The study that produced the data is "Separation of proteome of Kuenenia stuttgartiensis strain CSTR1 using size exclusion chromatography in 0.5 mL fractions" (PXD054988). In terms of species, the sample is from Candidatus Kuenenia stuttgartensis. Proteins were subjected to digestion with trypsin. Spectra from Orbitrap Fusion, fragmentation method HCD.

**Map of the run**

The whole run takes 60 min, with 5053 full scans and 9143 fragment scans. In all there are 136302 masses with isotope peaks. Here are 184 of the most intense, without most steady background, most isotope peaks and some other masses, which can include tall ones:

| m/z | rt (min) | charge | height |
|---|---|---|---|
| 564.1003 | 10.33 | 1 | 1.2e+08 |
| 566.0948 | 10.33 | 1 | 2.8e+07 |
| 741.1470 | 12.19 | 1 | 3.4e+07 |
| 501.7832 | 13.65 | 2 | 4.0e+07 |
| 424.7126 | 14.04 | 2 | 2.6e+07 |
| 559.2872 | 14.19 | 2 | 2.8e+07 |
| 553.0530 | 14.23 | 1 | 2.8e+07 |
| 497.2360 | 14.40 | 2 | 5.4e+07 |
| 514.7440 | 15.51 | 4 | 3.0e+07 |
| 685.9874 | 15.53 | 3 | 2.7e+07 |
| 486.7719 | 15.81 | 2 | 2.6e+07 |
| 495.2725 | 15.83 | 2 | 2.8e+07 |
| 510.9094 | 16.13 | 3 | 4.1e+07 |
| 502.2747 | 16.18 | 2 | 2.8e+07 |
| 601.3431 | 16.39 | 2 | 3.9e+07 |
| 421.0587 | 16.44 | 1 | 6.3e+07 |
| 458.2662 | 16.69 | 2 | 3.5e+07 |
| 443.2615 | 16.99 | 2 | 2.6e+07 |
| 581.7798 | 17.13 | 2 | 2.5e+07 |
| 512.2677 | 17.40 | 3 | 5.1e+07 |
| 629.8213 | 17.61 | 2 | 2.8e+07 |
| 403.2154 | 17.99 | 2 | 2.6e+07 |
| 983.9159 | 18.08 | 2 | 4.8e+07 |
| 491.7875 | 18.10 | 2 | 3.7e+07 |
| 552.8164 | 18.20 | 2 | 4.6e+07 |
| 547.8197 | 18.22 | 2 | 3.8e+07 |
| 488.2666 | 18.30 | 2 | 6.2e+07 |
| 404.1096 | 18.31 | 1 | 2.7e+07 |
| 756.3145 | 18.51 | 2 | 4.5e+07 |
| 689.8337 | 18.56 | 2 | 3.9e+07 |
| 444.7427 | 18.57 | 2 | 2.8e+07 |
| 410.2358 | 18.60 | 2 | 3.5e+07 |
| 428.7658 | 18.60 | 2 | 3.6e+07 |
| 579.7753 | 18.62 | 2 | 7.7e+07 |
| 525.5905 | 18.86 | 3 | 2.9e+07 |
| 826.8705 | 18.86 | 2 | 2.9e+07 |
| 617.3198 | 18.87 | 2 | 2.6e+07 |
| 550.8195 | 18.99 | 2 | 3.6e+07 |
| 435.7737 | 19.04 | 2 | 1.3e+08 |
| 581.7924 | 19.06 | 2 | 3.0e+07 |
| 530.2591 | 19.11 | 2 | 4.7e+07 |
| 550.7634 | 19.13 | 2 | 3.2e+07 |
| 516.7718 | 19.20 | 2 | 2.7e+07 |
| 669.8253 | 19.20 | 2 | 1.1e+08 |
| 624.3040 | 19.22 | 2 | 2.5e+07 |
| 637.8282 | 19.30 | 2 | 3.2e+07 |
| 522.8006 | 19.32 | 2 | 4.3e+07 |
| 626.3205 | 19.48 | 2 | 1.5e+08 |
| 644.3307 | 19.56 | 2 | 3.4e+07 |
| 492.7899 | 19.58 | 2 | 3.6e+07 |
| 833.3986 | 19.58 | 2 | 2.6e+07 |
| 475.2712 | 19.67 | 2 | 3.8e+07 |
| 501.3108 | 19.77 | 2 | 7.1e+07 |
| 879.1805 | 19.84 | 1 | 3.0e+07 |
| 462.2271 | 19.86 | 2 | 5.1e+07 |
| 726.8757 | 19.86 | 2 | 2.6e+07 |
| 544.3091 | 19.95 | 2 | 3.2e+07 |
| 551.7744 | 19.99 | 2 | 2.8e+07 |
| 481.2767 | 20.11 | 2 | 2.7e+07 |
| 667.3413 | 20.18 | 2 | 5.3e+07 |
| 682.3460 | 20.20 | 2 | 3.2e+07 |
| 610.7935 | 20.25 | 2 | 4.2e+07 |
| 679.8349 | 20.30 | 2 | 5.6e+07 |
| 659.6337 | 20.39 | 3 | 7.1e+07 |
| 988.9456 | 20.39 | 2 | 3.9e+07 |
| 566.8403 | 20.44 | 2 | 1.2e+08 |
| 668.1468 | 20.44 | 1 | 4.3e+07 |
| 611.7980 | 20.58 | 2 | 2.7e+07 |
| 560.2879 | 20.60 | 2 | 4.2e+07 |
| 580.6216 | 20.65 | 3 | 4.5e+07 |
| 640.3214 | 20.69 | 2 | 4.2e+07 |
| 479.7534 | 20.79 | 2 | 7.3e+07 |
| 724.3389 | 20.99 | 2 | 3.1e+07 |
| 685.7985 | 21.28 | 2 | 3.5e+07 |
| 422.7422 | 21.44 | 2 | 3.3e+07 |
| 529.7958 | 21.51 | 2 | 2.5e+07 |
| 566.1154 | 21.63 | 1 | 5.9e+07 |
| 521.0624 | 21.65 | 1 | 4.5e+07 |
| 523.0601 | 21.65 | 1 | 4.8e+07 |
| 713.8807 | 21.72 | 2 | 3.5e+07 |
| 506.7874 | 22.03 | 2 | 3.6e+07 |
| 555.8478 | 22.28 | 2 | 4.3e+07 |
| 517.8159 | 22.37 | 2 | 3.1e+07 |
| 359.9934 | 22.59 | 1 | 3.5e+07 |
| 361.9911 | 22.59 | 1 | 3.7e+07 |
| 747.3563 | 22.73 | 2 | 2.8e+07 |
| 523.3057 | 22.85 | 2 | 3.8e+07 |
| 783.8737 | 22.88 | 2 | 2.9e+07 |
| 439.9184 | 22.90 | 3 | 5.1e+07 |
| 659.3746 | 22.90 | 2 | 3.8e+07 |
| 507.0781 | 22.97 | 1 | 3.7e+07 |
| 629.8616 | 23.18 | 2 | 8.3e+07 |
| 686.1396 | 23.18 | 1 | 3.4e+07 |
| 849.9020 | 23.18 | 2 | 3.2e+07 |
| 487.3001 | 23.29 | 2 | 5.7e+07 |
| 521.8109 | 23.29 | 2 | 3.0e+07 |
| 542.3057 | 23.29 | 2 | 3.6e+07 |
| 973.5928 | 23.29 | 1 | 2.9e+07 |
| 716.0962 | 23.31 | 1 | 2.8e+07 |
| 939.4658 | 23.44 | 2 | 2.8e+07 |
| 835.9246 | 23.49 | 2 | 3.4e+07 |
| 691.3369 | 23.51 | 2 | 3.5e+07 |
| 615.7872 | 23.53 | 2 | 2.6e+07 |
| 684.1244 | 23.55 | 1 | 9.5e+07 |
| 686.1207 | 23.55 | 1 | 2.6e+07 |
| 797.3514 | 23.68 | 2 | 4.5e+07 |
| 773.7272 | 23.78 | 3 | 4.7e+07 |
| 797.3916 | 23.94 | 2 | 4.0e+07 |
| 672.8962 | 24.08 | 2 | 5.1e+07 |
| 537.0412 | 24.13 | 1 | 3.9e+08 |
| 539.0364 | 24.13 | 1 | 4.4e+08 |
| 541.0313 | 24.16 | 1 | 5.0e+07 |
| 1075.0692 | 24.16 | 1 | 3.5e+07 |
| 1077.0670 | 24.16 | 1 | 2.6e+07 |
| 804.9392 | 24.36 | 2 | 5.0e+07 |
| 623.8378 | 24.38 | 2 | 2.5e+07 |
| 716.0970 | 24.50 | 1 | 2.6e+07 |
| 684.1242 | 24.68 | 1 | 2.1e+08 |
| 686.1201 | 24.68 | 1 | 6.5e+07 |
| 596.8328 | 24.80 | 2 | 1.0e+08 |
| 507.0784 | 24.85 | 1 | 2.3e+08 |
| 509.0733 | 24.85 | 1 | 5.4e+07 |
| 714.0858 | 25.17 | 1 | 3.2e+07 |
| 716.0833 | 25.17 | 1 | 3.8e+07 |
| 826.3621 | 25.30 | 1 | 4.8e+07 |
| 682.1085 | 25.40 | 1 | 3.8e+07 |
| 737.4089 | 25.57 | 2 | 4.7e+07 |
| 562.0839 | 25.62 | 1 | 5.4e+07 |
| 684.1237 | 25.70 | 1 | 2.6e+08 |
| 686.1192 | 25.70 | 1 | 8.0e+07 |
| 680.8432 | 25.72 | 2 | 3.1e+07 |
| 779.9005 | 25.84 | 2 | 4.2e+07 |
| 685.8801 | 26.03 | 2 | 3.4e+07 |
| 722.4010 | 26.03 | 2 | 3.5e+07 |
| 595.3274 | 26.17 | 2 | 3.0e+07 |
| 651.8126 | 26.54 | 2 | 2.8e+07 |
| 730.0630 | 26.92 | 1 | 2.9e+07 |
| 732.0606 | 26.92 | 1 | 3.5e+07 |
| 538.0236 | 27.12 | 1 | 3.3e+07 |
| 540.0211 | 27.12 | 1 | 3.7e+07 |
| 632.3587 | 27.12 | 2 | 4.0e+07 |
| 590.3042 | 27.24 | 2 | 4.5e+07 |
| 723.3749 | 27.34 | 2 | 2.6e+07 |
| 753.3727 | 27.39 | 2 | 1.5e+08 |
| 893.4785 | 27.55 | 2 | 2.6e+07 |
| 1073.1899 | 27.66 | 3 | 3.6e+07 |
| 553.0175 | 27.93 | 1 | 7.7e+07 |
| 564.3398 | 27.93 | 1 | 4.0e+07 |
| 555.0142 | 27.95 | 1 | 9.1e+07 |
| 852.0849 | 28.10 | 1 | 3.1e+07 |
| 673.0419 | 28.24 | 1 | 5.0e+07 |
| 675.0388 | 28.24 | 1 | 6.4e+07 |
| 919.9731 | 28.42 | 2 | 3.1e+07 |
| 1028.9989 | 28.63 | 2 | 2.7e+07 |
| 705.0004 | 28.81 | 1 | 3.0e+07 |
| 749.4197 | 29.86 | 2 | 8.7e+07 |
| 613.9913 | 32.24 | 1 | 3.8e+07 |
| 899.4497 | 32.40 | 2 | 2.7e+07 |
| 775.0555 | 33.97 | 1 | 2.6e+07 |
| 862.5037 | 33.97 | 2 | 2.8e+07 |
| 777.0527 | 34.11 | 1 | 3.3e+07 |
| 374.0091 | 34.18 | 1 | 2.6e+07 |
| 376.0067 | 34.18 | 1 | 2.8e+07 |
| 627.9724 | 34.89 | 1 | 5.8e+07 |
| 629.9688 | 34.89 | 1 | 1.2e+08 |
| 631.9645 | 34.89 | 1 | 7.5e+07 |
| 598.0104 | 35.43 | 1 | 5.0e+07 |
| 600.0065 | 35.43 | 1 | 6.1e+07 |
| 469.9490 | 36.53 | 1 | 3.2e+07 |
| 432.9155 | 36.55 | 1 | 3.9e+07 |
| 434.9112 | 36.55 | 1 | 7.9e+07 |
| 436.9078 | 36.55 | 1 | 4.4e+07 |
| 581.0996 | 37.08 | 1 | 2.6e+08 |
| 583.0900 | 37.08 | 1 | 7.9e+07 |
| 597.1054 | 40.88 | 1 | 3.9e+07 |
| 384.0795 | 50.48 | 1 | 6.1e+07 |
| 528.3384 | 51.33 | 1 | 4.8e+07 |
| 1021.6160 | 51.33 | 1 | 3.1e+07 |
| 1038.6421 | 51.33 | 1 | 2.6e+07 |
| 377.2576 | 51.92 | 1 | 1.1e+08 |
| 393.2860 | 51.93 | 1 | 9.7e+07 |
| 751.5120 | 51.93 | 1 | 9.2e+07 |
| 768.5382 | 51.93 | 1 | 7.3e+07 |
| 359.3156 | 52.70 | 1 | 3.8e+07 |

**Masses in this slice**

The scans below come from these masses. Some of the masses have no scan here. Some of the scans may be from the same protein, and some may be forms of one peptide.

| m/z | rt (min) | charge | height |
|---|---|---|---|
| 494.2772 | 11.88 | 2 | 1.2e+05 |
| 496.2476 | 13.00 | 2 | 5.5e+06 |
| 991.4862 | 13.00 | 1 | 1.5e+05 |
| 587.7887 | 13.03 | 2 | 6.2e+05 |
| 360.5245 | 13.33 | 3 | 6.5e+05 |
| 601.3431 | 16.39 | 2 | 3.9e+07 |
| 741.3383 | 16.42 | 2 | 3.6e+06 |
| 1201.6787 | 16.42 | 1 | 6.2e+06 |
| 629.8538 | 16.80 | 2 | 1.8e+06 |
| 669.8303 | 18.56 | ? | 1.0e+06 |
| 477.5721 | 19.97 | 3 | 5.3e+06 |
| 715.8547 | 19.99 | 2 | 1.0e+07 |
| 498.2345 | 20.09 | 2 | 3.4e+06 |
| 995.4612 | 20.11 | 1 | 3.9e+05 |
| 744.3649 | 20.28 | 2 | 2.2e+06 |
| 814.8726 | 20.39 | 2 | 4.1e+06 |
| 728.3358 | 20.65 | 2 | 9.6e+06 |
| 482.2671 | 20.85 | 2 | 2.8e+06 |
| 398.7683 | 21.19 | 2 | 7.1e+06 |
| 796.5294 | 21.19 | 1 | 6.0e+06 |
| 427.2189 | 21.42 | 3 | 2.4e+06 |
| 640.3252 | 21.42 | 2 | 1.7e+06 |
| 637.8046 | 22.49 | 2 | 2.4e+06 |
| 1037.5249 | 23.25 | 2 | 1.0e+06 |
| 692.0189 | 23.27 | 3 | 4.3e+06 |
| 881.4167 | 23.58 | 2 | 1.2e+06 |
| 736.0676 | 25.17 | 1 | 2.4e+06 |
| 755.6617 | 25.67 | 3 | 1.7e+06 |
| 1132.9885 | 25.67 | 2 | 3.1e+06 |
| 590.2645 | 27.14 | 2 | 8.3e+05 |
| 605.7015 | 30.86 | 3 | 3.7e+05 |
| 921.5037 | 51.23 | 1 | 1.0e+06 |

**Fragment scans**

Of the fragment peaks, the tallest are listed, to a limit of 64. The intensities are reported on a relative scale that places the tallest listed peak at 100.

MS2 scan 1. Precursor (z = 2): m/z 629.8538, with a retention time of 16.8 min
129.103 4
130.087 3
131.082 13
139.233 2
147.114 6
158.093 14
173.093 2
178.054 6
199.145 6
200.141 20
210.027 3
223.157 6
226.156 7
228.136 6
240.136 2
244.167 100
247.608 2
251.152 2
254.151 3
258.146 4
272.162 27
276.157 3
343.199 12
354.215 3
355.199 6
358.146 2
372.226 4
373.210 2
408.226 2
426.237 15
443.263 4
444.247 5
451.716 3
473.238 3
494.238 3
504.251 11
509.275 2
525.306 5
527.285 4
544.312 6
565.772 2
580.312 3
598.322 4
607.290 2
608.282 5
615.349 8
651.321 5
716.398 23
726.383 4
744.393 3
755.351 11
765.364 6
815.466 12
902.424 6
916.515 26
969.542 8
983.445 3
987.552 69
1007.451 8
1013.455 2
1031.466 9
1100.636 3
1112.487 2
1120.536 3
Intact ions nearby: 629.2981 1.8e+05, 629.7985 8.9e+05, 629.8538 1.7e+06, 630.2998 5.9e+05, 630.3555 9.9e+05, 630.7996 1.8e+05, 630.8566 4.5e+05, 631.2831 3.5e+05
Fragment ions: 129.103 [y1-H2O], 130.087 [y1-NH3], 131.082 [a1], 147.114 [y1], 173.093 [int(AT)], 226.156 [y2-H2O], 244.167 [y2], 254.151 [b2-H2O], 272.162 [b2], 343.199 [b3], 354.215 [y3-H2O], 355.199 [y3-NH3], 372.226 [y3], 373.210 [int(ATVT)], 426.237 [b4-H2O], 443.263 [y4], 444.247 [b4], 525.306 [b5-H2O], 527.285 [y5-NH3], 544.312 [y5], 598.322 [y6-NH3], 615.349 [y6], 716.398 [y7], 815.466 [y8], 916.515 [y9], 969.542 [y10-H2O], 987.552 [y10], 1100.636 [y11]
Suggested sequence: [+57.0215]-TIATVTATAQPK - 0.80
From: Acetylornithine aminotransferase (argD, Q1PX83, Kuenenia stuttgartiensis), if the peptide is right

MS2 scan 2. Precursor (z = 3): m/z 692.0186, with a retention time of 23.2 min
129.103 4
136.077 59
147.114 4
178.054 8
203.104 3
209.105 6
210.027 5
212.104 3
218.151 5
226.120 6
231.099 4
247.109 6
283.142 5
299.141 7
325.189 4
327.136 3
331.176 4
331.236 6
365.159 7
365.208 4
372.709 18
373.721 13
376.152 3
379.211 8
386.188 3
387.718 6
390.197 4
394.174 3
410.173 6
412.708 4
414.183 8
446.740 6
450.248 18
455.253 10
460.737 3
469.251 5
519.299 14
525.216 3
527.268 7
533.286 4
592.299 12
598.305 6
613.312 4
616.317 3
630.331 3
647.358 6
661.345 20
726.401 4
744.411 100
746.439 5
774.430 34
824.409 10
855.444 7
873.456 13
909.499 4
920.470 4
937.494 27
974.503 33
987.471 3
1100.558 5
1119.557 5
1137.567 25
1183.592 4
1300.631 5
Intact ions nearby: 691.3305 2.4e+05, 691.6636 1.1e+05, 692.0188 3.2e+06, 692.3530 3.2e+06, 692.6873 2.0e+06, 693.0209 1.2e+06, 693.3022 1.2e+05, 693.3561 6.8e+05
Fragment ions: 129.103 [y1-H2O], 136.077 [imm Y], 147.114 [y1], 203.104 [int(TE-CO)], 209.105 [int(HA)], 212.104 [int(PN)], 218.151 [y2], 226.120 [int(PQ)], 231.099 [int(TE)], 283.142 [int(APN)], 299.141 [int(YY-CO)], 325.189 [int(PNI)], 327.136 [int(YY)], 331.176 [b6++], 331.236 [y3], 372.709 [y7++], 379.211 [b3], 387.718 [b7++], 414.183 [int(PQGM)], 450.248 [b4], 460.737 [b8-NH3++], 469.251 [b8++], 519.299 [y5], 527.268 [int(PQGML)], 592.299 [b10-H2O++], 598.305 [int(PQGMLA)], 630.331 [y6-NH3], 647.358 [y6], 661.345 [b6], 744.411 [y7], 746.439 [a7], 774.430 [b7], 855.444 [y8-H2O], 873.456 [y8], 909.499 [a8], 920.470 [b8-NH3], 937.494 [b8], 974.503 [y9], 1100.558 [b9], 1119.557 [y10-H2O], 1137.567 [y10], 1183.592 [b10-H2O], 1300.631 [y11]
Suggested sequence: LQHAPNIYYTEPQGMLAK - 0.99
From: Acetylornithine aminotransferase (argD, Q1PX83, Kuenenia stuttgartiensis)

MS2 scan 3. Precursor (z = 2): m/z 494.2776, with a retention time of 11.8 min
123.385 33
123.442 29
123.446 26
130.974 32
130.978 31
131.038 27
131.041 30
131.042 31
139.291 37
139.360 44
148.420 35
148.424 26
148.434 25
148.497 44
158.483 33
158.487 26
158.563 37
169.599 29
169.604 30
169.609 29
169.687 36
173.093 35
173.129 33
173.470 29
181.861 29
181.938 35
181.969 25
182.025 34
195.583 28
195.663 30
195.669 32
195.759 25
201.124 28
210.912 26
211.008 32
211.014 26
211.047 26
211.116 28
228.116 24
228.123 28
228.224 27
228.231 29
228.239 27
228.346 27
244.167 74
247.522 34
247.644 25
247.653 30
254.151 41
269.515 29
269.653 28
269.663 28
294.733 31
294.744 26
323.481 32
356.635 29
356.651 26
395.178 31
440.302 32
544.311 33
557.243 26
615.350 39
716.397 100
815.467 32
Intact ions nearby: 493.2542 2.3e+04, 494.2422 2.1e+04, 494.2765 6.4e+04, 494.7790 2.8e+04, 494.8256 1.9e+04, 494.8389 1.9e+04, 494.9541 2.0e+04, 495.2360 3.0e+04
Fragment ions: 173.093 [b2], 244.167 [y2], 254.151 [b3-H2O], 544.311 [y5], 615.350 [y6], 716.397 [y7], 815.467 [y8]
Suggested sequence: ATVTATAQPK - 0.99
From: Acetylornithine aminotransferase (argD, Q1PX83, Kuenenia stuttgartiensis)

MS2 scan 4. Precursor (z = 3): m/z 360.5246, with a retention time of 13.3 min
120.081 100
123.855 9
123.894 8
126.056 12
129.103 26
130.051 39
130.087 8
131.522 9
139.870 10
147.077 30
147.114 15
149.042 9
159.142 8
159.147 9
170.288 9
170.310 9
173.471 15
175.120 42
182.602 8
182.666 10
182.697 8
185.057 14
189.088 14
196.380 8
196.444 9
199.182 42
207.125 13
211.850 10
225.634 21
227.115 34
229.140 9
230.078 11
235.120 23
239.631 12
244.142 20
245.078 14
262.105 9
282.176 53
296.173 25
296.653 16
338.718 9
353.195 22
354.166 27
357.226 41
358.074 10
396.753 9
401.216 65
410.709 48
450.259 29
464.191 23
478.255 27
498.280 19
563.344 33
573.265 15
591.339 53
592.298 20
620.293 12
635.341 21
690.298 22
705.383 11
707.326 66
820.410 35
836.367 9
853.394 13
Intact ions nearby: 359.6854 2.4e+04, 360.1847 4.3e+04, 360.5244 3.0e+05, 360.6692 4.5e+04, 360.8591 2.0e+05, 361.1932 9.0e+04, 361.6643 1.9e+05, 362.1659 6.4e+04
Fragment ions: nothing assigned
Suggested sequence: no peptide assigned

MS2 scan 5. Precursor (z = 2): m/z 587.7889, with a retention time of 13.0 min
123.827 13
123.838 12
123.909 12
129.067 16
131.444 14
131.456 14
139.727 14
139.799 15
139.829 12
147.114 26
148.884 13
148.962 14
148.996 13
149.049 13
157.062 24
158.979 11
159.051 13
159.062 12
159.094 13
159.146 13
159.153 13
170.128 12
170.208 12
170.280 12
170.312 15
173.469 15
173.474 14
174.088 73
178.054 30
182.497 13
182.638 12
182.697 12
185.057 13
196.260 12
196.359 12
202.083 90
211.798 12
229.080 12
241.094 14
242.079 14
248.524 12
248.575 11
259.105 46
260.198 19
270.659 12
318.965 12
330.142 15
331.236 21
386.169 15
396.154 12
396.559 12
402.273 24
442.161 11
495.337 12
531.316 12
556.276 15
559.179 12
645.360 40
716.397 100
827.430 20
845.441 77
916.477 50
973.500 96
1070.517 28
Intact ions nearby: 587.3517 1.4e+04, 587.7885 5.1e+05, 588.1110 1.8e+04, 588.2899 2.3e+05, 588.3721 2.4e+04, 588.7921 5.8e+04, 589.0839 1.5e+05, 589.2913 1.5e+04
Fragment ions: 129.067 [int(GA)], 147.114 [y1], 174.088 [a2], 185.057 [b2-NH3], 202.083 [b2], 241.094 [b3-H2O], 242.079 [b3-NH3], 259.105 [b3], 260.198 [y2], 330.142 [b4], 331.236 [y3], 386.169 [int(AEAN)], 402.273 [y4], 442.161 [b5-NH3], 531.316 [y5], 645.360 [y6], 716.397 [y7], 827.430 [y8-H2O], 845.441 [y8], 916.477 [y9], 973.500 [y10]
Suggested sequence: NSGAEANEAAIK - 0.99
From: Acetylornithine aminotransferase (argD, Q1PX83, Kuenenia stuttgartiensis)

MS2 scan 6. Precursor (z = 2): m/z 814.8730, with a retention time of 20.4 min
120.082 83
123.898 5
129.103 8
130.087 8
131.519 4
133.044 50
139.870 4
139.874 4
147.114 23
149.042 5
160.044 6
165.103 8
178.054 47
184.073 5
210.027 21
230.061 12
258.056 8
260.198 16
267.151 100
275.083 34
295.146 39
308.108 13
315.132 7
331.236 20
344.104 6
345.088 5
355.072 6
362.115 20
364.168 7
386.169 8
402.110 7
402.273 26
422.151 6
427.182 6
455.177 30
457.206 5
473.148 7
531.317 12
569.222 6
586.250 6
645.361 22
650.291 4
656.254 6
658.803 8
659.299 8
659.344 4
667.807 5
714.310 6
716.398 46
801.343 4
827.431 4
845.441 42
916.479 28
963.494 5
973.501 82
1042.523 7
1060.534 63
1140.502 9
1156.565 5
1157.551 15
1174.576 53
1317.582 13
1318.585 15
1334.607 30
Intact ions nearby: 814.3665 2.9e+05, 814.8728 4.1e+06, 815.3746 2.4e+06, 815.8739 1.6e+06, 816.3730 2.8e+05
Compared with scan 5, this peptide measures about 454.17 Da heavier. Recurring here: scan 5's y3, y4, y5, y6, y7, y8, y9 and y10. Shifted by that mass: that scan's b2 to 656.254 (b5 here).
Fragment ions: 120.082 [imm F], 129.103 [y1-H2O], 130.087 [y1-NH3], 133.044 [imm C(cam)], 147.114 [y1], 260.198 [y2], 267.151 [a2], 275.083 [int(C[+57.0215]N)], 295.146 [b2], 308.108 [int(FC[+57.0215])], 315.132 [int(EAN)], 331.236 [y3], 344.104 [int(C[+57.0215]NS-H2O)], 362.115 [int(C[+57.0215]NS)], 386.169 [int(AEAN)], 402.273 [y4], 422.151 [int(FC[+57.0215]N)], 427.182 [a3], 455.177 [b3], 531.317 [y5], 569.222 [b4], 645.361 [y6], 656.254 [b5], 658.803 [y13-H2O++], 659.299 [y13-NH3++], 667.807 [y13++], 716.398 [y7], 827.431 [y8-H2O], 845.441 [y8], 916.479 [y9], 973.501 [y10], 1042.523 [y11-H2O], 1060.534 [y11], 1156.565 [y12-H2O], 1157.551 [y12-NH3], 1174.576 [y12], 1317.582 [y13-NH3], 1318.585 [y13-NH3 isotope], 1334.607 [y13]
Suggested sequence: FFC[+57.0215]NSGAEANEAAIK - 0.99
From: Acetylornithine aminotransferase (argD, Q1PX83, Kuenenia stuttgartiensis)

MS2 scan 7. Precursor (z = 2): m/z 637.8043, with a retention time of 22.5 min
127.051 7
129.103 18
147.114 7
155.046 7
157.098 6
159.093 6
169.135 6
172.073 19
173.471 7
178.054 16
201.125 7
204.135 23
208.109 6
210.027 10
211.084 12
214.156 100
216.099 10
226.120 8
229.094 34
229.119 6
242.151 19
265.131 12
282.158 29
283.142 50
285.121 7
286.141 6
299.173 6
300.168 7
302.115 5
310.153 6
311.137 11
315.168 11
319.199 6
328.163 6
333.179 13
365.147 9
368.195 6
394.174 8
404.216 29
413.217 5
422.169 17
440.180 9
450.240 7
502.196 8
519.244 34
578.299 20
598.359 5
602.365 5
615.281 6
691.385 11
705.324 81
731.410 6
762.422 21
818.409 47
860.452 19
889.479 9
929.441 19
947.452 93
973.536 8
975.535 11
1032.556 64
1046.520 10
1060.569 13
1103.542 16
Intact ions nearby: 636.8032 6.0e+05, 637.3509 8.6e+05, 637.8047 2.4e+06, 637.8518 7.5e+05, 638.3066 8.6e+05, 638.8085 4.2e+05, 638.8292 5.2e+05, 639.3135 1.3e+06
Fragment ions: 129.103 [y1-H2O], 147.114 [y1], 155.046 [b2-NH3], 157.098 [int(GV)], 159.093 [imm W], 172.073 [b2], 201.125 [int(VE-CO)], 204.135 [y2], 211.084 [b3-H2O], 229.094 [b3], 229.119 [int(VE)], 286.141 [int(GVE)], 300.168 [a4], 302.115 [int(WD)], 310.153 [b4-H2O], 311.137 [b4-NH3], 315.168 [y3-H2O], 328.163 [b4], 333.179 [y3], 404.216 [y4], 440.180 [b5-NH3], 502.196 [int(WDAE)], 519.244 [y5], 705.324 [y6], 818.409 [y7], 929.441 [y8-H2O], 947.452 [y8], 1046.520 [y9], 1103.542 [y10]
Suggested sequence: GNGVEIWDAEGK - 0.99
From: Acetylornithine aminotransferase (argD, Q1PX83, Kuenenia stuttgartiensis)
Probably co-isolated: NTSIEELTAAAR (2+), giving 216.099 [b2], 602.365 [y6], 731.410 [y7], 860.452 [y8], 973.536 [y9], 1060.569 [y10]

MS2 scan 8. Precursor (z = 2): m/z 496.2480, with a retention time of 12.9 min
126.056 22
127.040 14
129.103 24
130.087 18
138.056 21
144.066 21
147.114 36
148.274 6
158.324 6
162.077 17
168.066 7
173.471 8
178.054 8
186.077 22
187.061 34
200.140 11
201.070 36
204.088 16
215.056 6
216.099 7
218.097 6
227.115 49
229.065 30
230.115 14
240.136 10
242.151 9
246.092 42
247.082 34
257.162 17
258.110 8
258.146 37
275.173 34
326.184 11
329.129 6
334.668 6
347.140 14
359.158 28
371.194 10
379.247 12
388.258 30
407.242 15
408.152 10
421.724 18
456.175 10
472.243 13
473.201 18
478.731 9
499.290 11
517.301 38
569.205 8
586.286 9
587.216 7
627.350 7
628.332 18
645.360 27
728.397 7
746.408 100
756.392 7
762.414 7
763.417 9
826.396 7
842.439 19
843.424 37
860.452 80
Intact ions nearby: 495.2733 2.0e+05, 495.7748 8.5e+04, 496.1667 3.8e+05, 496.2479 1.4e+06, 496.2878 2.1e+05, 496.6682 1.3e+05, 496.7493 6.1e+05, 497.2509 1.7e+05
Fragment ions: 129.103 [y1-H2O], 130.087 [y1-NH3], 147.114 [y1], 216.099 [int(NT)], 218.097 [a2], 229.065 [b2-NH3], 230.115 [int(TQ)], 242.151 [int(IQ)], 246.092 [b2], 257.162 [y2-H2O], 258.110 [int(QE)], 258.146 [y2-NH3], 275.173 [y2], 329.129 [b3-H2O], 347.140 [b3], 359.158 [int(TQE)], 371.194 [int(QEI)], 388.258 [y3], 421.724 [y7-H2O++], 472.243 [int(TQEI)], 473.201 [int(NTQE)], 499.290 [y4-H2O], 517.301 [y4], 587.216 [b5-NH3], 627.350 [y5-H2O], 628.332 [y5-NH3], 645.360 [y5], 728.397 [y6-H2O], 746.408 [y6], 842.439 [y7-H2O], 843.424 [y7-NH3], 860.452 [y7]
Suggested sequence: MNTQEIQK - 0.99
From: Acetylornithine aminotransferase (argD, Q1PX83, Kuenenia stuttgartiensis)

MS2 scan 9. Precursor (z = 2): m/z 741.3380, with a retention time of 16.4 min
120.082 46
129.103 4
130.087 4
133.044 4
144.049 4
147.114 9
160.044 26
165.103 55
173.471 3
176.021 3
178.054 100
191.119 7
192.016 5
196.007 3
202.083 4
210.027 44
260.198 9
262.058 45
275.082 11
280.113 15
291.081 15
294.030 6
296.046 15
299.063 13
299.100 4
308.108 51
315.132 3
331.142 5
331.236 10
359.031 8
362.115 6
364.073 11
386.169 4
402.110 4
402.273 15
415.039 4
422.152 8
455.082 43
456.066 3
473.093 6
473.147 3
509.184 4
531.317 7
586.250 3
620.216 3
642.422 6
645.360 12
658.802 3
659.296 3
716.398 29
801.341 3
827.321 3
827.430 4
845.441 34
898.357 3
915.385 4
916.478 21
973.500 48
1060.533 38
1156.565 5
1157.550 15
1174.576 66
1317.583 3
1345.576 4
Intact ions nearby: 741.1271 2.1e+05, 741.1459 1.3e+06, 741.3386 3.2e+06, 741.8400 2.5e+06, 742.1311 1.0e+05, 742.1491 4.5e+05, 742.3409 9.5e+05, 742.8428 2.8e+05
Relative to scan 6, this peptide measures about 147.07 Da lighter. The peaks in common include that scan's y5, y6, y7, y8, y9, y10, y11 and y12. Shifted by that mass: scan 6's b3 to 308.108 (b2 here), b4 to 422.152 (b3 here), b5 to 509.184 (b4 here).
Fragment ions: 120.082 [imm F], 129.103 [y1-H2O], 130.087 [y1-NH3], 133.044 [imm C(cam)], 147.114 [y1], 202.083 [int(NS)], 260.198 [y2], 275.082 [int(C[+57.0215]N)], 280.113 [a2], 308.108 [b2], 315.132 [int(EAN)], 331.236 [y3], 362.115 [int(C[+57.0215]NS)], 386.169 [int(AEAN)], 402.273 [y4], 422.152 [b3], 509.184 [b4], 531.317 [y5], 620.216 [b6-NH3], 645.360 [y6], 658.802 [y13-H2O++], 659.296 [y13-NH3++], 716.398 [y7], 827.430 [y8-H2O], 845.441 [y8], 916.478 [y9], 973.500 [y10], 1060.533 [y11], 1156.565 [y12-H2O], 1157.550 [y12-NH3], 1174.576 [y12], 1317.583 [y13-NH3]
Suggested sequence: FC[+57.0215]NSGAEANEAAIK - 0.99
From: Acetylornithine aminotransferase (argD, Q1PX83, Kuenenia stuttgartiensis)

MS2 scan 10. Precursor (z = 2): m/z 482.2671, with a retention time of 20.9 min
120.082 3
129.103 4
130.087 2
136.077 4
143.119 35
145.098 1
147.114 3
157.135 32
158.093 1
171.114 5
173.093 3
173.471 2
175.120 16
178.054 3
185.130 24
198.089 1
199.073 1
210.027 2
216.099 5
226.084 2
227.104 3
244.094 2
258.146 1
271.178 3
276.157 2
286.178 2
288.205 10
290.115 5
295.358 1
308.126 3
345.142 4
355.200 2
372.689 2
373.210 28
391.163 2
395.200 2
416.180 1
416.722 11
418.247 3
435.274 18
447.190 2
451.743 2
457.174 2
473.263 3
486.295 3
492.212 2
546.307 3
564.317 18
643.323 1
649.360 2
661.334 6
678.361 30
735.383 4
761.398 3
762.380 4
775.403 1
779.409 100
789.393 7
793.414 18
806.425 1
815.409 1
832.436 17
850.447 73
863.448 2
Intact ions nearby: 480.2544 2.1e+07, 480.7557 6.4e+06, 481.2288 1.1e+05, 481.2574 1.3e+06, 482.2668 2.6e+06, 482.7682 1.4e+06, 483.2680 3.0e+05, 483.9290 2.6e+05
Fragment ions: 120.082 [imm F], 145.098 [int(AT-CO)], 157.135 [a2], 158.093 [y1-NH3], 173.093 [int(AT)], 175.120 [y1], 185.130 [b2], 198.089 [int(TN-H2O)], 216.099 [int(TN)], 226.084 [int(NE-H2O)], 244.094 [int(NE)], 271.178 [y2-NH3], 286.178 [b3], 288.205 [y2], 345.142 [int(TNE)], 391.163 [int(NEF)], 416.180 [int(ATNE)], 416.722 [y7-H2O++], 418.247 [y3-NH3], 435.274 [y3], 473.263 [p-H2O++], 492.212 [int(TNEF)], 546.307 [y4-H2O], 564.317 [y4], 661.334 [y5-NH3], 678.361 [y5], 761.398 [y6-H2O], 762.380 [y6-NH3], 779.409 [y6], 832.436 [y7-H2O], 850.447 [y7]
Suggested sequence: IATNEFLR - 0.99
From: Acetylornithine aminotransferase (argD, Q1PX83, Kuenenia stuttgartiensis)

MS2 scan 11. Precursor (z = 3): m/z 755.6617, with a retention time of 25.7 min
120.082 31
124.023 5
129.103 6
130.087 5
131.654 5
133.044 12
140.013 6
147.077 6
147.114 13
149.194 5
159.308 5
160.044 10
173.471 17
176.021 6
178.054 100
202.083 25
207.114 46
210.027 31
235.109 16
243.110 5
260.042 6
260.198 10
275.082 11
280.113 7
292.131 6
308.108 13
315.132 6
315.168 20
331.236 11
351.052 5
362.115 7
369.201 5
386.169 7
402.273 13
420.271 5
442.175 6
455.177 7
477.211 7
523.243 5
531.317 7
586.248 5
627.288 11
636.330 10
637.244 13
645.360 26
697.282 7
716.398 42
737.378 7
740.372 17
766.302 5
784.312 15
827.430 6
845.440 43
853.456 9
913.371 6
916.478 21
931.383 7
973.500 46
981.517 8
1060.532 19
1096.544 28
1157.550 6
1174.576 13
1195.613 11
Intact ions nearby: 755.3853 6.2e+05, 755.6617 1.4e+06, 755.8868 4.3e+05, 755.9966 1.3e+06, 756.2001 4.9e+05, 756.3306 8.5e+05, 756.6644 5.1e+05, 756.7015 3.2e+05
Against scan 6, the neutral mass is about 636.23 Da heavier. The peaks in common include scan 6's y5, y6, y7, y8, y9, y10, y11 and y12. Shifted by that mass: that scan's b2 to 931.383 (b8 here).
Fragment ions: 120.082 [imm F], 129.103 [y1-H2O], 130.087 [y1-NH3], 133.044 [imm C(cam)], 147.114 [y1], 202.083 [int(NS)], 207.114 [a2], 235.109 [b2], 243.110 [int(GGQ)], 260.198 [y2], 275.082 [int(C[+57.0215]N)], 280.113 [int(C[+57.0215]F-CO)], 292.131 [b3], 308.108 [int(C[+57.0215]F)], 315.132 [int(EAN)], 331.236 [y3], 362.115 [int(C[+57.0215]NS)], 386.169 [int(AEAN)], 402.273 [y4], 455.177 [int(C[+57.0215]FF)], 477.211 [b5], 531.317 [y5], 637.244 [b6], 645.360 [y6], 716.398 [y7], 766.302 [b7-H2O], 784.312 [b7], 827.430 [y8-H2O], 845.440 [y8], 913.371 [b8-H2O], 916.478 [y9], 931.383 [b8], 973.500 [y10], 1060.532 [y11], 1157.550 [y12-NH3], 1174.576 [y12]
Suggested sequence: SFGGQC[+57.0215]FFC[+57.0215]NSGAEANEAAIK - 0.99
From: Acetylornithine aminotransferase (argD, Q1PX83, Kuenenia stuttgartiensis)

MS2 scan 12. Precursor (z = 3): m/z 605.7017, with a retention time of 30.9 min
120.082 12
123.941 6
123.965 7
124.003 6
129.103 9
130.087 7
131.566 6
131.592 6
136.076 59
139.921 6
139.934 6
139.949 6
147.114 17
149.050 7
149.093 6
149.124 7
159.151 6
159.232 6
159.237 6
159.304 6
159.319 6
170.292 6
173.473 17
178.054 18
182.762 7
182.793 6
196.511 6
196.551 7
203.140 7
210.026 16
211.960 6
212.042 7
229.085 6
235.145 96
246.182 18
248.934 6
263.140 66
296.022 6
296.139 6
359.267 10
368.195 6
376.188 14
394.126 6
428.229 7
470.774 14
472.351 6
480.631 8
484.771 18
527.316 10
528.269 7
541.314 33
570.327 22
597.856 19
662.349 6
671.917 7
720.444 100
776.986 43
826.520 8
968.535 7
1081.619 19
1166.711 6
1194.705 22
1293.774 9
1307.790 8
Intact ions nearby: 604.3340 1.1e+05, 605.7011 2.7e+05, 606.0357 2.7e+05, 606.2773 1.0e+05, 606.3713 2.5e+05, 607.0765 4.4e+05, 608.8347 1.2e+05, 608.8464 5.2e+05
Fragment ions: 129.103 [y1-H2O], 130.087 [y1-NH3], 136.076 [imm Y], 147.114 [y1], 235.145 [a2], 246.182 [y2], 263.140 [b2], 359.267 [y3], 472.351 [y4], 480.631 [y12+++], 671.917 [y11++], 720.444 [y12++], 776.986 [y13++], 826.520 [y14++]
Suggested sequence: YVIPNYIRNPILLVK - 0.99
From: Acetylornithine aminotransferase (argD, Q1PX83, Kuenenia stuttgartiensis)

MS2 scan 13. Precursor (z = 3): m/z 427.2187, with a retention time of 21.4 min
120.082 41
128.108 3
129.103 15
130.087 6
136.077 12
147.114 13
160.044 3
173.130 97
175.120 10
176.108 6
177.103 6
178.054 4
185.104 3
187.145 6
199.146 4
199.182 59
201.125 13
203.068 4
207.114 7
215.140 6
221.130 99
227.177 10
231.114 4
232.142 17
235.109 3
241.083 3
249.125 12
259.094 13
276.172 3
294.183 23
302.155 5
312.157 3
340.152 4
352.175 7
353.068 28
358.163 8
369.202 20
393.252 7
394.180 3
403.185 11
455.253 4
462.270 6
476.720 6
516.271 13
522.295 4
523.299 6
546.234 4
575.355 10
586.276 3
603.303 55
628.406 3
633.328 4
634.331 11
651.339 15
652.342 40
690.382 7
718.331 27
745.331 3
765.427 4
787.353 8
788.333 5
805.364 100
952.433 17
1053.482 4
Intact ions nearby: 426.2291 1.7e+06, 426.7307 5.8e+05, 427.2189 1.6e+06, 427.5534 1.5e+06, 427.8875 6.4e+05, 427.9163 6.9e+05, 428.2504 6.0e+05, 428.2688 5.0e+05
Fragment ions: 120.082 [imm F], 175.120 [y1], 185.104 [y3++], 187.145 [int(IT-CO)], 199.182 [a2], 203.068 [int(SD)], 207.114 [int(FS-CO)], 215.140 [int(IT)], 221.130 [int(TF-CO)], 227.177 [b2], 231.114 [int(TF-H2O)], 232.142 [y2], 235.109 [int(FS)], 249.125 [int(TF)], 302.155 [y5++], 352.175 [y3-NH3], 369.202 [y3], 394.180 [y7-H2O++], 403.185 [y7++], 476.720 [y8++], 516.271 [y4], 586.276 [y5-NH3], 603.303 [y5], 718.331 [y6], 787.353 [y7-H2O], 788.333 [y7-NH3], 805.364 [y7], 952.433 [y8], 1053.482 [y9]
Suggested sequence: IITFSDSFHGR - 0.99
From: Acetylornithine aminotransferase (argD, Q1PX83, Kuenenia stuttgartiensis)

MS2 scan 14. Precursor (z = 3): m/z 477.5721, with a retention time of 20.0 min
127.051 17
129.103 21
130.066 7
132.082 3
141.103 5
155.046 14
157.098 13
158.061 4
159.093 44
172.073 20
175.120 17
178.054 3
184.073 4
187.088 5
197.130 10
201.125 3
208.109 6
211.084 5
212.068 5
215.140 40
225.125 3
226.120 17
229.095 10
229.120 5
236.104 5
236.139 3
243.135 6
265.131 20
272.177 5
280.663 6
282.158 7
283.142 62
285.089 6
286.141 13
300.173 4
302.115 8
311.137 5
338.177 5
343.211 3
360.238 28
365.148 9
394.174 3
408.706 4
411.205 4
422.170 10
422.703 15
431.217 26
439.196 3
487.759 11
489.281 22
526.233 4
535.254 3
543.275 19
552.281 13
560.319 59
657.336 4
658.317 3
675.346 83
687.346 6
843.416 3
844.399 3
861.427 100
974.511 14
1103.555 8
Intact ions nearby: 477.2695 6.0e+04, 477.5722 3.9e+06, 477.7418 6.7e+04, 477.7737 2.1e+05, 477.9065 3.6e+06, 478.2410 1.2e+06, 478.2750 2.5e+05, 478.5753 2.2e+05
Relative to scan 7, the neutral mass is about 156.10 Da heavier. Recurring here: scan 7's b2 and b3. Shifted by that mass: that scan's y2 to 360.238 (y3 here), y3 to 489.281 (y4 here), y4 to 560.319 (y5 here), y5 to 675.346 (y6 here), y6 to 861.427 (y7 here).
Fragment ions: 129.103 [int(GV-CO)], 155.046 [b2-NH3], 157.098 [int(GV)], 159.093 [imm W], 172.073 [b2], 175.120 [y1], 201.125 [int(VE-CO)], 211.084 [b3-H2O], 212.068 [b3-NH3], 215.140 [int(EI-CO)], 225.125 [int(EI-H2O)], 229.095 [b3], 229.120 [int(VE)], 236.139 [y4-H2O++], 243.135 [int(EI)], 272.177 [int(IW-CO)], 280.663 [y5++], 286.141 [int(GVE)], 300.173 [int(IW)], 302.115 [int(WD)], 311.137 [b4-NH3], 338.177 [y6++], 343.211 [y3-NH3], 360.238 [y3], 422.703 [y7-NH3++], 431.217 [y7++], 439.196 [b5-H2O], 487.759 [y8++], 489.281 [y4], 543.275 [y9-H2O++], 552.281 [y9++], 560.319 [y5], 657.336 [y6-H2O], 658.317 [y6-NH3], 675.346 [y6], 687.346 [y12++], 843.416 [y7-H2O], 844.399 [y7-NH3], 861.427 [y7], 974.511 [y8], 1103.555 [y9]
Suggested sequence: GNGVEIWDAEGKR - 0.99
From: Acetylornithine aminotransferase (argD, Q1PX83, Kuenenia stuttgartiensis)

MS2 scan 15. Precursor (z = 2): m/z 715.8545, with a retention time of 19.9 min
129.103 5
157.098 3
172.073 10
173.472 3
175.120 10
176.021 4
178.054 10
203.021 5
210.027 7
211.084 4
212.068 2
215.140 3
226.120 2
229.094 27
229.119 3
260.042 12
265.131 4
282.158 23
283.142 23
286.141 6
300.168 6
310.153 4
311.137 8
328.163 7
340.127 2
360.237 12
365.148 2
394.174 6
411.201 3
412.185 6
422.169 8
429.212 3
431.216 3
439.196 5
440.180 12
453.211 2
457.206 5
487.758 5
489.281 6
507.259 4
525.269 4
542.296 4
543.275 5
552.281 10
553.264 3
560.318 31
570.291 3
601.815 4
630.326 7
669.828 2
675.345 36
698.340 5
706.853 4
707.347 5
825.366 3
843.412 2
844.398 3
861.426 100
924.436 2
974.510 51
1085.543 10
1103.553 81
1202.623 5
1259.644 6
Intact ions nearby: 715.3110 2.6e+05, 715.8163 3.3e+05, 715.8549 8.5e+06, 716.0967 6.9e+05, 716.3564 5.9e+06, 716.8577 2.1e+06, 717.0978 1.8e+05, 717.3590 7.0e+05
Same neutral mass as scan 14, in a different charge state and at about the same time. The peaks in common include scan 14's y5, y6, y7, y7++, y8, y8++, y9 and y9++.
Fragment ions: 129.103 [int(GV-CO)], 157.098 [int(GV)], 172.073 [b2], 175.120 [y1], 211.084 [b3-H2O], 212.068 [b3-NH3], 229.094 [b3], 229.119 [int(VE)], 286.141 [int(GVE)], 300.168 [a4], 310.153 [b4-H2O], 311.137 [b4-NH3], 328.163 [b4], 360.237 [y3], 429.212 [a5], 431.216 [y7++], 439.196 [b5-H2O], 440.180 [b5-NH3], 457.206 [b5], 487.758 [y8++], 489.281 [y4], 542.296 [a6], 543.275 [y9-H2O++], 552.281 [y9++], 553.264 [b6-NH3], 560.318 [y5], 570.291 [b6], 601.815 [y10++], 630.326 [y11++], 675.345 [y6], 706.853 [p-H2O++], 707.347 [p-NH3++], 843.412 [y7-H2O], 844.398 [y7-NH3], 861.426 [y7], 974.510 [y8], 1085.543 [y9-H2O], 1103.553 [y9], 1202.623 [y10], 1259.644 [y11]
Suggested sequence: GNGVEIWDAEGKR - 0.99
From: Acetylornithine aminotransferase (argD, Q1PX83, Kuenenia stuttgartiensis)

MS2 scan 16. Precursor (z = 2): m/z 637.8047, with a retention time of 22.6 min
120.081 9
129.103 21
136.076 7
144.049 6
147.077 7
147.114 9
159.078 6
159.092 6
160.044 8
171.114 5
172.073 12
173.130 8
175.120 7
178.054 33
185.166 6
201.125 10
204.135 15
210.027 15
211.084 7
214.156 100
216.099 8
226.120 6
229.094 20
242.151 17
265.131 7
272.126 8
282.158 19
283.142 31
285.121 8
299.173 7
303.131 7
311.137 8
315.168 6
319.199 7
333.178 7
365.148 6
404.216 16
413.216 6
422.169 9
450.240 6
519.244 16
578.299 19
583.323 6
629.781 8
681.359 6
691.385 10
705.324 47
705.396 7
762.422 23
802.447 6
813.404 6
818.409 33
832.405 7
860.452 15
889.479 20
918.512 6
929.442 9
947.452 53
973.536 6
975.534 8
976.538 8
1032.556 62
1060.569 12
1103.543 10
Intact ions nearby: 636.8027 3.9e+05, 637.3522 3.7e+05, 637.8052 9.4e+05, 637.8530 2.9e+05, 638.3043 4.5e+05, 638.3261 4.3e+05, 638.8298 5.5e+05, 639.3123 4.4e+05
Same precursor as scan 7 and at about the same time. Shared peaks include that scan's y2, y3, y4, y5, y6, y7, y8 and y10.
Fragment ions: 129.103 [y1-H2O], 147.114 [y1], 159.092 [imm W], 172.073 [b2], 204.135 [y2], 211.084 [b3-H2O], 229.094 [b3], 311.137 [b4-NH3], 315.168 [y3-H2O], 333.178 [y3], 404.216 [y4], 519.244 [y5], 705.324 [y6], 818.409 [y7], 929.442 [y8-H2O], 947.452 [y8], 1103.543 [y10]
Suggested sequence: GNGVEIWDAEGK - 0.99
From: Acetylornithine aminotransferase (argD, Q1PX83, Kuenenia stuttgartiensis)
Probably co-isolated: NTSIEELTAAAR (2+), giving 175.120 [y1], 216.099 [b2], 303.131 [b3], 860.452 [y8], 973.536 [y9], 1060.569 [y10]

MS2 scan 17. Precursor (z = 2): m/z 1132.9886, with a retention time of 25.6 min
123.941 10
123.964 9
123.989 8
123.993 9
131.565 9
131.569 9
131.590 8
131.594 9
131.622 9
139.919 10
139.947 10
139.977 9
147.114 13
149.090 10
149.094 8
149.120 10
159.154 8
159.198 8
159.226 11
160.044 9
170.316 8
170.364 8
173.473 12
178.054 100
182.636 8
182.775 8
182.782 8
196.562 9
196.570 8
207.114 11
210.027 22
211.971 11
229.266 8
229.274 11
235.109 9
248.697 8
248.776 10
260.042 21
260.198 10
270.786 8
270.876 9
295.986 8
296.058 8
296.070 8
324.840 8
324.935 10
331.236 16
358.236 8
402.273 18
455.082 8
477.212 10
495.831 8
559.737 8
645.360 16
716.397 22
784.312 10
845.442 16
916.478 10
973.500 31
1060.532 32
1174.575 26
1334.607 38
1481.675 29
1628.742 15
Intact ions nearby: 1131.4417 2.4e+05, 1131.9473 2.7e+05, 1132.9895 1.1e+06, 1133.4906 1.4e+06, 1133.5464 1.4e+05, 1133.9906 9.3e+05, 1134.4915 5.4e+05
The same neutral mass as scan 11, at another charge and at about the same time. Recurring here: scan 11's y4, y6, y7, y8, y9, y10, y11 and y12.
Fragment ions: 147.114 [y1], 207.114 [a2], 235.109 [b2], 260.198 [y2], 331.236 [y3], 402.273 [y4], 477.212 [b5], 645.360 [y6], 716.397 [y7], 784.312 [b7], 845.442 [y8], 916.478 [y9], 973.500 [y10], 1060.532 [y11], 1174.575 [y12], 1334.607 [y13], 1481.675 [y14], 1628.742 [y15]
Suggested sequence: SFGGQC[+57.0215]FFC[+57.0215]NSGAEANEAAIK - 0.99
From: Acetylornithine aminotransferase (argD, Q1PX83, Kuenenia stuttgartiensis)

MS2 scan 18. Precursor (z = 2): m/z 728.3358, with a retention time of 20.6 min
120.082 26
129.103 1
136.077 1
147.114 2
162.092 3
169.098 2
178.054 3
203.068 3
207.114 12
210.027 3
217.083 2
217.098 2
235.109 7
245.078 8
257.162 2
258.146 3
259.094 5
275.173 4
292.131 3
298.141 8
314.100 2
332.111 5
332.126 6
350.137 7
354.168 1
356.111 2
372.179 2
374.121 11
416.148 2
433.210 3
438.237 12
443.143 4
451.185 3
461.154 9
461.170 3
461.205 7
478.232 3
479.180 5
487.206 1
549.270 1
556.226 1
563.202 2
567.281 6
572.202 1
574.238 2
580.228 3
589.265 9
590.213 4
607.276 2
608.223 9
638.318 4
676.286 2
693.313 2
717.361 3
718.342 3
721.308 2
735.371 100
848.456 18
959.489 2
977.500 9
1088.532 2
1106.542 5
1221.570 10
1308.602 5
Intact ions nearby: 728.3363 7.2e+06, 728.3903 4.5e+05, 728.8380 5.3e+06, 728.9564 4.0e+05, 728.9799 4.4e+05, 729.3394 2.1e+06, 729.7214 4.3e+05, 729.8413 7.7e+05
Fragment ions: nothing assigned
Suggested sequence: not identified

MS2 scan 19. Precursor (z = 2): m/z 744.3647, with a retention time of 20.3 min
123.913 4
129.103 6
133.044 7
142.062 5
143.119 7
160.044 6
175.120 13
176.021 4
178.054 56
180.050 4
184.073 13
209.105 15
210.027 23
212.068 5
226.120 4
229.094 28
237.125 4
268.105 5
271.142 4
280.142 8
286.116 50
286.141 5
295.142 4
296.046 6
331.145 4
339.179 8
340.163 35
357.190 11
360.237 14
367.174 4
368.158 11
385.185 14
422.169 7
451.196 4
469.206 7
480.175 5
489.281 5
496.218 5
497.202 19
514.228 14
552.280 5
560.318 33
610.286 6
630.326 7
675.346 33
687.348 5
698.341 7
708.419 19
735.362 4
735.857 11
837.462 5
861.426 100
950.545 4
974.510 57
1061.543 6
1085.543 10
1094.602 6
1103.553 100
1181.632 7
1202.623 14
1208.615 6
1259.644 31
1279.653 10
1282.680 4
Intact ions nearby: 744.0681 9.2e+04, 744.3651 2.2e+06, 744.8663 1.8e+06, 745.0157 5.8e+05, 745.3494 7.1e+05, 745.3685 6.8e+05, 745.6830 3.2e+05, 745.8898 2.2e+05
Fragment ions: nothing assigned
Suggested sequence: no peptide assigned

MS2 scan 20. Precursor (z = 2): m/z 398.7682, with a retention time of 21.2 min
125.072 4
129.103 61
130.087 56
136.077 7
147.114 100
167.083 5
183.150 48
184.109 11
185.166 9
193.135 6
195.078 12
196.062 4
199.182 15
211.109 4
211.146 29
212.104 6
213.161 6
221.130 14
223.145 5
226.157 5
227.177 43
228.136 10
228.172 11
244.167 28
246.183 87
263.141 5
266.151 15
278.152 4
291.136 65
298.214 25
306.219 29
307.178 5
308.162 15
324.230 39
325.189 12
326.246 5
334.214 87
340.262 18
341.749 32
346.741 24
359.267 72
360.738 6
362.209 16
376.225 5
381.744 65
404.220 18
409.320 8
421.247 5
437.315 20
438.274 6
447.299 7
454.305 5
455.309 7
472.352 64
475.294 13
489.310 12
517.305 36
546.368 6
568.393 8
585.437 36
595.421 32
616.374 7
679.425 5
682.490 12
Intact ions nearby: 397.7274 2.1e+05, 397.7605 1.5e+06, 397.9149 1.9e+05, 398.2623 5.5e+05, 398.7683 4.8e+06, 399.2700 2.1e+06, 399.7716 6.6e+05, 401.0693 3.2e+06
Relative to scan 12, the neutral mass is about 1018.56 Da lighter. Recurring here: scan 12's y1, y2, y3 and y4.
Fragment ions: 129.103 [y1-H2O], 130.087 [y1-NH3], 147.114 [y1], 184.109 [a2], 195.078 [b2-NH3], 212.104 [b2], 228.172 [y2-H2O], 246.183 [y2], 307.178 [b3-H2O], 308.162 [b3-NH3], 324.230 [int(PIL)], 325.189 [b3], 326.246 [int(LLV)], 340.262 [int(ILL)], 341.749 [y6++], 359.267 [y3], 421.247 [b4-NH3], 437.315 [int(PILL)], 438.274 [b4], 472.352 [y4], 585.437 [y5], 682.490 [y6]
Suggested sequence: NPILLVK - 0.99
From: Acetylornithine aminotransferase (argD, Q1PX83, Kuenenia stuttgartiensis)

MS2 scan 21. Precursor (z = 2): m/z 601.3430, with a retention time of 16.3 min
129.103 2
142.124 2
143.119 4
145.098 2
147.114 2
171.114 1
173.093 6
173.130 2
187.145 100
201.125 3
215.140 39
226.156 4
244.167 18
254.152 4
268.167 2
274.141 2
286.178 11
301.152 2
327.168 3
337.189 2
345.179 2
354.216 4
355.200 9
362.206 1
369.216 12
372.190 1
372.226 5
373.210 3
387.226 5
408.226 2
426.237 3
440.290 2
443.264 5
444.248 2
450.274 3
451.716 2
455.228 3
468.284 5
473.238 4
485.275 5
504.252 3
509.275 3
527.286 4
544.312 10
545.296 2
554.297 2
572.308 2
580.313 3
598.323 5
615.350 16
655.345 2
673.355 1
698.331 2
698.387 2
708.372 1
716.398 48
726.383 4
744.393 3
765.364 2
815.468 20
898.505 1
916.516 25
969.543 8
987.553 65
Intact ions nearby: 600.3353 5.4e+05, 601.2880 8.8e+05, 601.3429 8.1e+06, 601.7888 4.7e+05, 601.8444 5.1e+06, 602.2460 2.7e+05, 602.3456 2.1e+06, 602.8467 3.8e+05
Compared with scan 3, this peptide measures about 214.13 Da heavier. Shared peaks include scan 3's y2, y5, y6, y7 and y8. Shifted by that mass: that scan's b2 to 387.226 (b4 here).
Fragment ions: 129.103 [y1-H2O], 145.098 [int(AT-CO)], 147.114 [y1], 173.093 [int(AT)], 173.130 [int(TV-CO)], 187.145 [a2], 201.125 [int(TV)], 215.140 [b2], 226.156 [y2-H2O], 244.167 [y2], 268.167 [b3-H2O], 274.141 [int(TAT)], 286.178 [b3], 301.152 [int(TAQ)], 345.179 [int(TATA)], 354.216 [y3-H2O], 355.200 [y3-NH3], 369.216 [b4-H2O], 372.190 [int(ATAQ)], 372.226 [y3], 373.210 [int(ATVT)], 387.226 [b4], 426.237 [y4-NH3], 443.264 [y4], 468.284 [b5-H2O], 485.275 [y10-H2O++], 527.286 [y5-NH3], 544.312 [y5], 598.323 [y6-NH3], 615.350 [y6], 698.387 [y7-H2O], 716.398 [y7], 815.468 [y8], 898.505 [y9-H2O], 916.516 [y9], 969.543 [y10-H2O], 987.553 [y10]
Suggested sequence: TIATVTATAQPK - 0.99
From: Acetylornithine aminotransferase (argD, Q1PX83, Kuenenia stuttgartiensis)

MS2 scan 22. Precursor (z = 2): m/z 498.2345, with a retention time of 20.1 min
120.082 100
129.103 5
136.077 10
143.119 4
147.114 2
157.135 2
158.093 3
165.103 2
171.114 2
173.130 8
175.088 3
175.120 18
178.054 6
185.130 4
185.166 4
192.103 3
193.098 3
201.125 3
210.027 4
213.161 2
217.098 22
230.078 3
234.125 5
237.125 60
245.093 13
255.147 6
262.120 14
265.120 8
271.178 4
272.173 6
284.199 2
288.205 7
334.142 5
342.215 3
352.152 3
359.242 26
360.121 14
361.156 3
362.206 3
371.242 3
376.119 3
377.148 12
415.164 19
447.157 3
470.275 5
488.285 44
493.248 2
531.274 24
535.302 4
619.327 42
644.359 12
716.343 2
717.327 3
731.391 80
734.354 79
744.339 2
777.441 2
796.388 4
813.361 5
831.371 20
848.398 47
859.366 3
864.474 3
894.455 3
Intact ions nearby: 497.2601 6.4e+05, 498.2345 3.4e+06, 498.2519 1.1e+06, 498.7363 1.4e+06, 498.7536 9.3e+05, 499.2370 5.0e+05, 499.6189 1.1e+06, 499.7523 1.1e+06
Fragment ions: 120.082 [imm F], 157.135 [int(AL-CO)], 158.093 [y1-NH3], 175.120 [y1], 185.130 [int(AL)], 230.078 [int(ND)], 234.125 [a2], 245.093 [b2-NH3], 262.120 [b2], 271.178 [y2-NH3], 288.205 [y2], 342.215 [y3-NH3], 359.242 [y3], 360.121 [b3-NH3], 376.119 [int(DME)], 377.148 [b3], 447.157 [int(DMEA)], 470.275 [y4-H2O], 488.285 [y4], 619.327 [y5], 716.343 [y6-H2O], 717.327 [y6-NH3], 734.354 [y6], 831.371 [y7-NH3], 848.398 [y7]
Suggested sequence: FNDMEALR - 0.99
From: Acetylornithine aminotransferase (argD, Q1PX83, Kuenenia stuttgartiensis)

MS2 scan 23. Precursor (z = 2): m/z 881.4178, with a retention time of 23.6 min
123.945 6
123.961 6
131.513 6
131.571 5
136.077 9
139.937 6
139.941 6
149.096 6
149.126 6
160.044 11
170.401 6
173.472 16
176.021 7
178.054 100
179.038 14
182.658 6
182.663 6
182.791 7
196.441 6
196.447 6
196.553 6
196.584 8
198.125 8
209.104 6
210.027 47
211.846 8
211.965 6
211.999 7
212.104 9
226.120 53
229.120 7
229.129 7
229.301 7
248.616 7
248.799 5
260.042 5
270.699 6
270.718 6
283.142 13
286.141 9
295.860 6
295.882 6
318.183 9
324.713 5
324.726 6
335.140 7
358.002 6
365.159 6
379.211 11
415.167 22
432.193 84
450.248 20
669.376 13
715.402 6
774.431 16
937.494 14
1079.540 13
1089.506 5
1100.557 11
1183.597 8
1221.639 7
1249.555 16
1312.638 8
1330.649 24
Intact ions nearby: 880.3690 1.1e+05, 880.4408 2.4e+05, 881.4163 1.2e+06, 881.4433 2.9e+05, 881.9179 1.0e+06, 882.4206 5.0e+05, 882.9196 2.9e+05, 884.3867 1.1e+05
Against scan 2, this peptide measures about 312.21 Da lighter. The peaks in common include scan 2's b3, b4, b7, b8 and b9. Shifted by that mass: that scan's y6 to 335.140 (y3 here), y7 to 432.193 (y4 here).
Fragment ions: 136.077 [imm Y], 283.142 [int(APN)], 335.140 [y3], 379.211 [b3], 415.167 [y4-NH3], 432.193 [y4], 450.248 [b4], 774.431 [b7], 937.494 [b8], 1100.557 [b9], 1183.597 [b10-H2O], 1312.638 [b11-H2O], 1330.649 [b11]
Suggested sequence: LQHAPNIYYTEPQGM - 0.99
From: Acetylornithine aminotransferase (argD, Q1PX83, Kuenenia stuttgartiensis)

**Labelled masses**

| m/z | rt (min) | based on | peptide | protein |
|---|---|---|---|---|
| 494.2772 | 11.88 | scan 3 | ATVTATAQPK | argD |
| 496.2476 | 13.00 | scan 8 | MNTQEIQK | argD |
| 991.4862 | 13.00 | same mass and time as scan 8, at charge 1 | MNTQEIQK | argD |
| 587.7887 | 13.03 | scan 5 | NSGAEANEAAIK | argD |
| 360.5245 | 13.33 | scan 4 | unknown | - |
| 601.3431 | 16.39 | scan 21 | TIATVTATAQPK | argD |
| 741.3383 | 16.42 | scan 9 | FC[+57.0215]NSGAEANEAAIK | argD |
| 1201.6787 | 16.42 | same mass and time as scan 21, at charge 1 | TIATVTATAQPK | argD |
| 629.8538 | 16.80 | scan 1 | [+57.0215]-TIATVTATAQPK (uncertain) | argD, if the peptide is right |
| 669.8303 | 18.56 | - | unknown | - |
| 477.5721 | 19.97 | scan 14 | GNGVEIWDAEGKR | argD |
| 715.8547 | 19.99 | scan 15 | GNGVEIWDAEGKR | argD |
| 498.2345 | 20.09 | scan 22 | FNDMEALR | argD |
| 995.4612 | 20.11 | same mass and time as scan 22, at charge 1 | FNDMEALR | argD |
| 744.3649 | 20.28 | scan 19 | unknown | - |
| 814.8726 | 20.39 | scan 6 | FFC[+57.0215]NSGAEANEAAIK | argD |
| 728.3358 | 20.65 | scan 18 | unknown | - |
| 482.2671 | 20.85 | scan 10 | IATNEFLR | argD |
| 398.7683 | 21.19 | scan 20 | NPILLVK | argD |
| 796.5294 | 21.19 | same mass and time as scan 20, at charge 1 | NPILLVK | argD |
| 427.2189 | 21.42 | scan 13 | IITFSDSFHGR | argD |
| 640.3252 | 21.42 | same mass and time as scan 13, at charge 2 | IITFSDSFHGR | argD |
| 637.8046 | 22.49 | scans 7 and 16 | GNGVEIWDAEGK | argD |
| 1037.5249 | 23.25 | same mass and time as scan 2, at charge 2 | LQHAPNIYYTEPQGMLAK | argD |
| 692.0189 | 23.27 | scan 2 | LQHAPNIYYTEPQGMLAK | argD |
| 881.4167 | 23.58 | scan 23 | LQHAPNIYYTEPQGM | argD |
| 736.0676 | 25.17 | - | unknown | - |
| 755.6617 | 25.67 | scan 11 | SFGGQC[+57.0215]FFC[+57.0215]NSGAEANEAAIK | argD |
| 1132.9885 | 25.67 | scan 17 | SFGGQC[+57.0215]FFC[+57.0215]NSGAEANEAAIK | argD |
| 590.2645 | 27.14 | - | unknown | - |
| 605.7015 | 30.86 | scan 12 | YVIPNYIRNPILLVK | argD |
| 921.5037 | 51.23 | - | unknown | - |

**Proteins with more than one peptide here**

- Scans 2, 3, 5, 6, 7, 8, 9, 10, 11, 12, 13, 14, 15, 16, 17, 20, 21, 22 and 23: 16 peptides of Acetylornithine aminotransferase (argD, Q1PX83, Kuenenia stuttgartiensis). These scans cover residues 1-8, 13-40, 71-88, 94-114, 128-150, 167-174 and 197-204 of its 393 residues. Scan 1 may belong here too.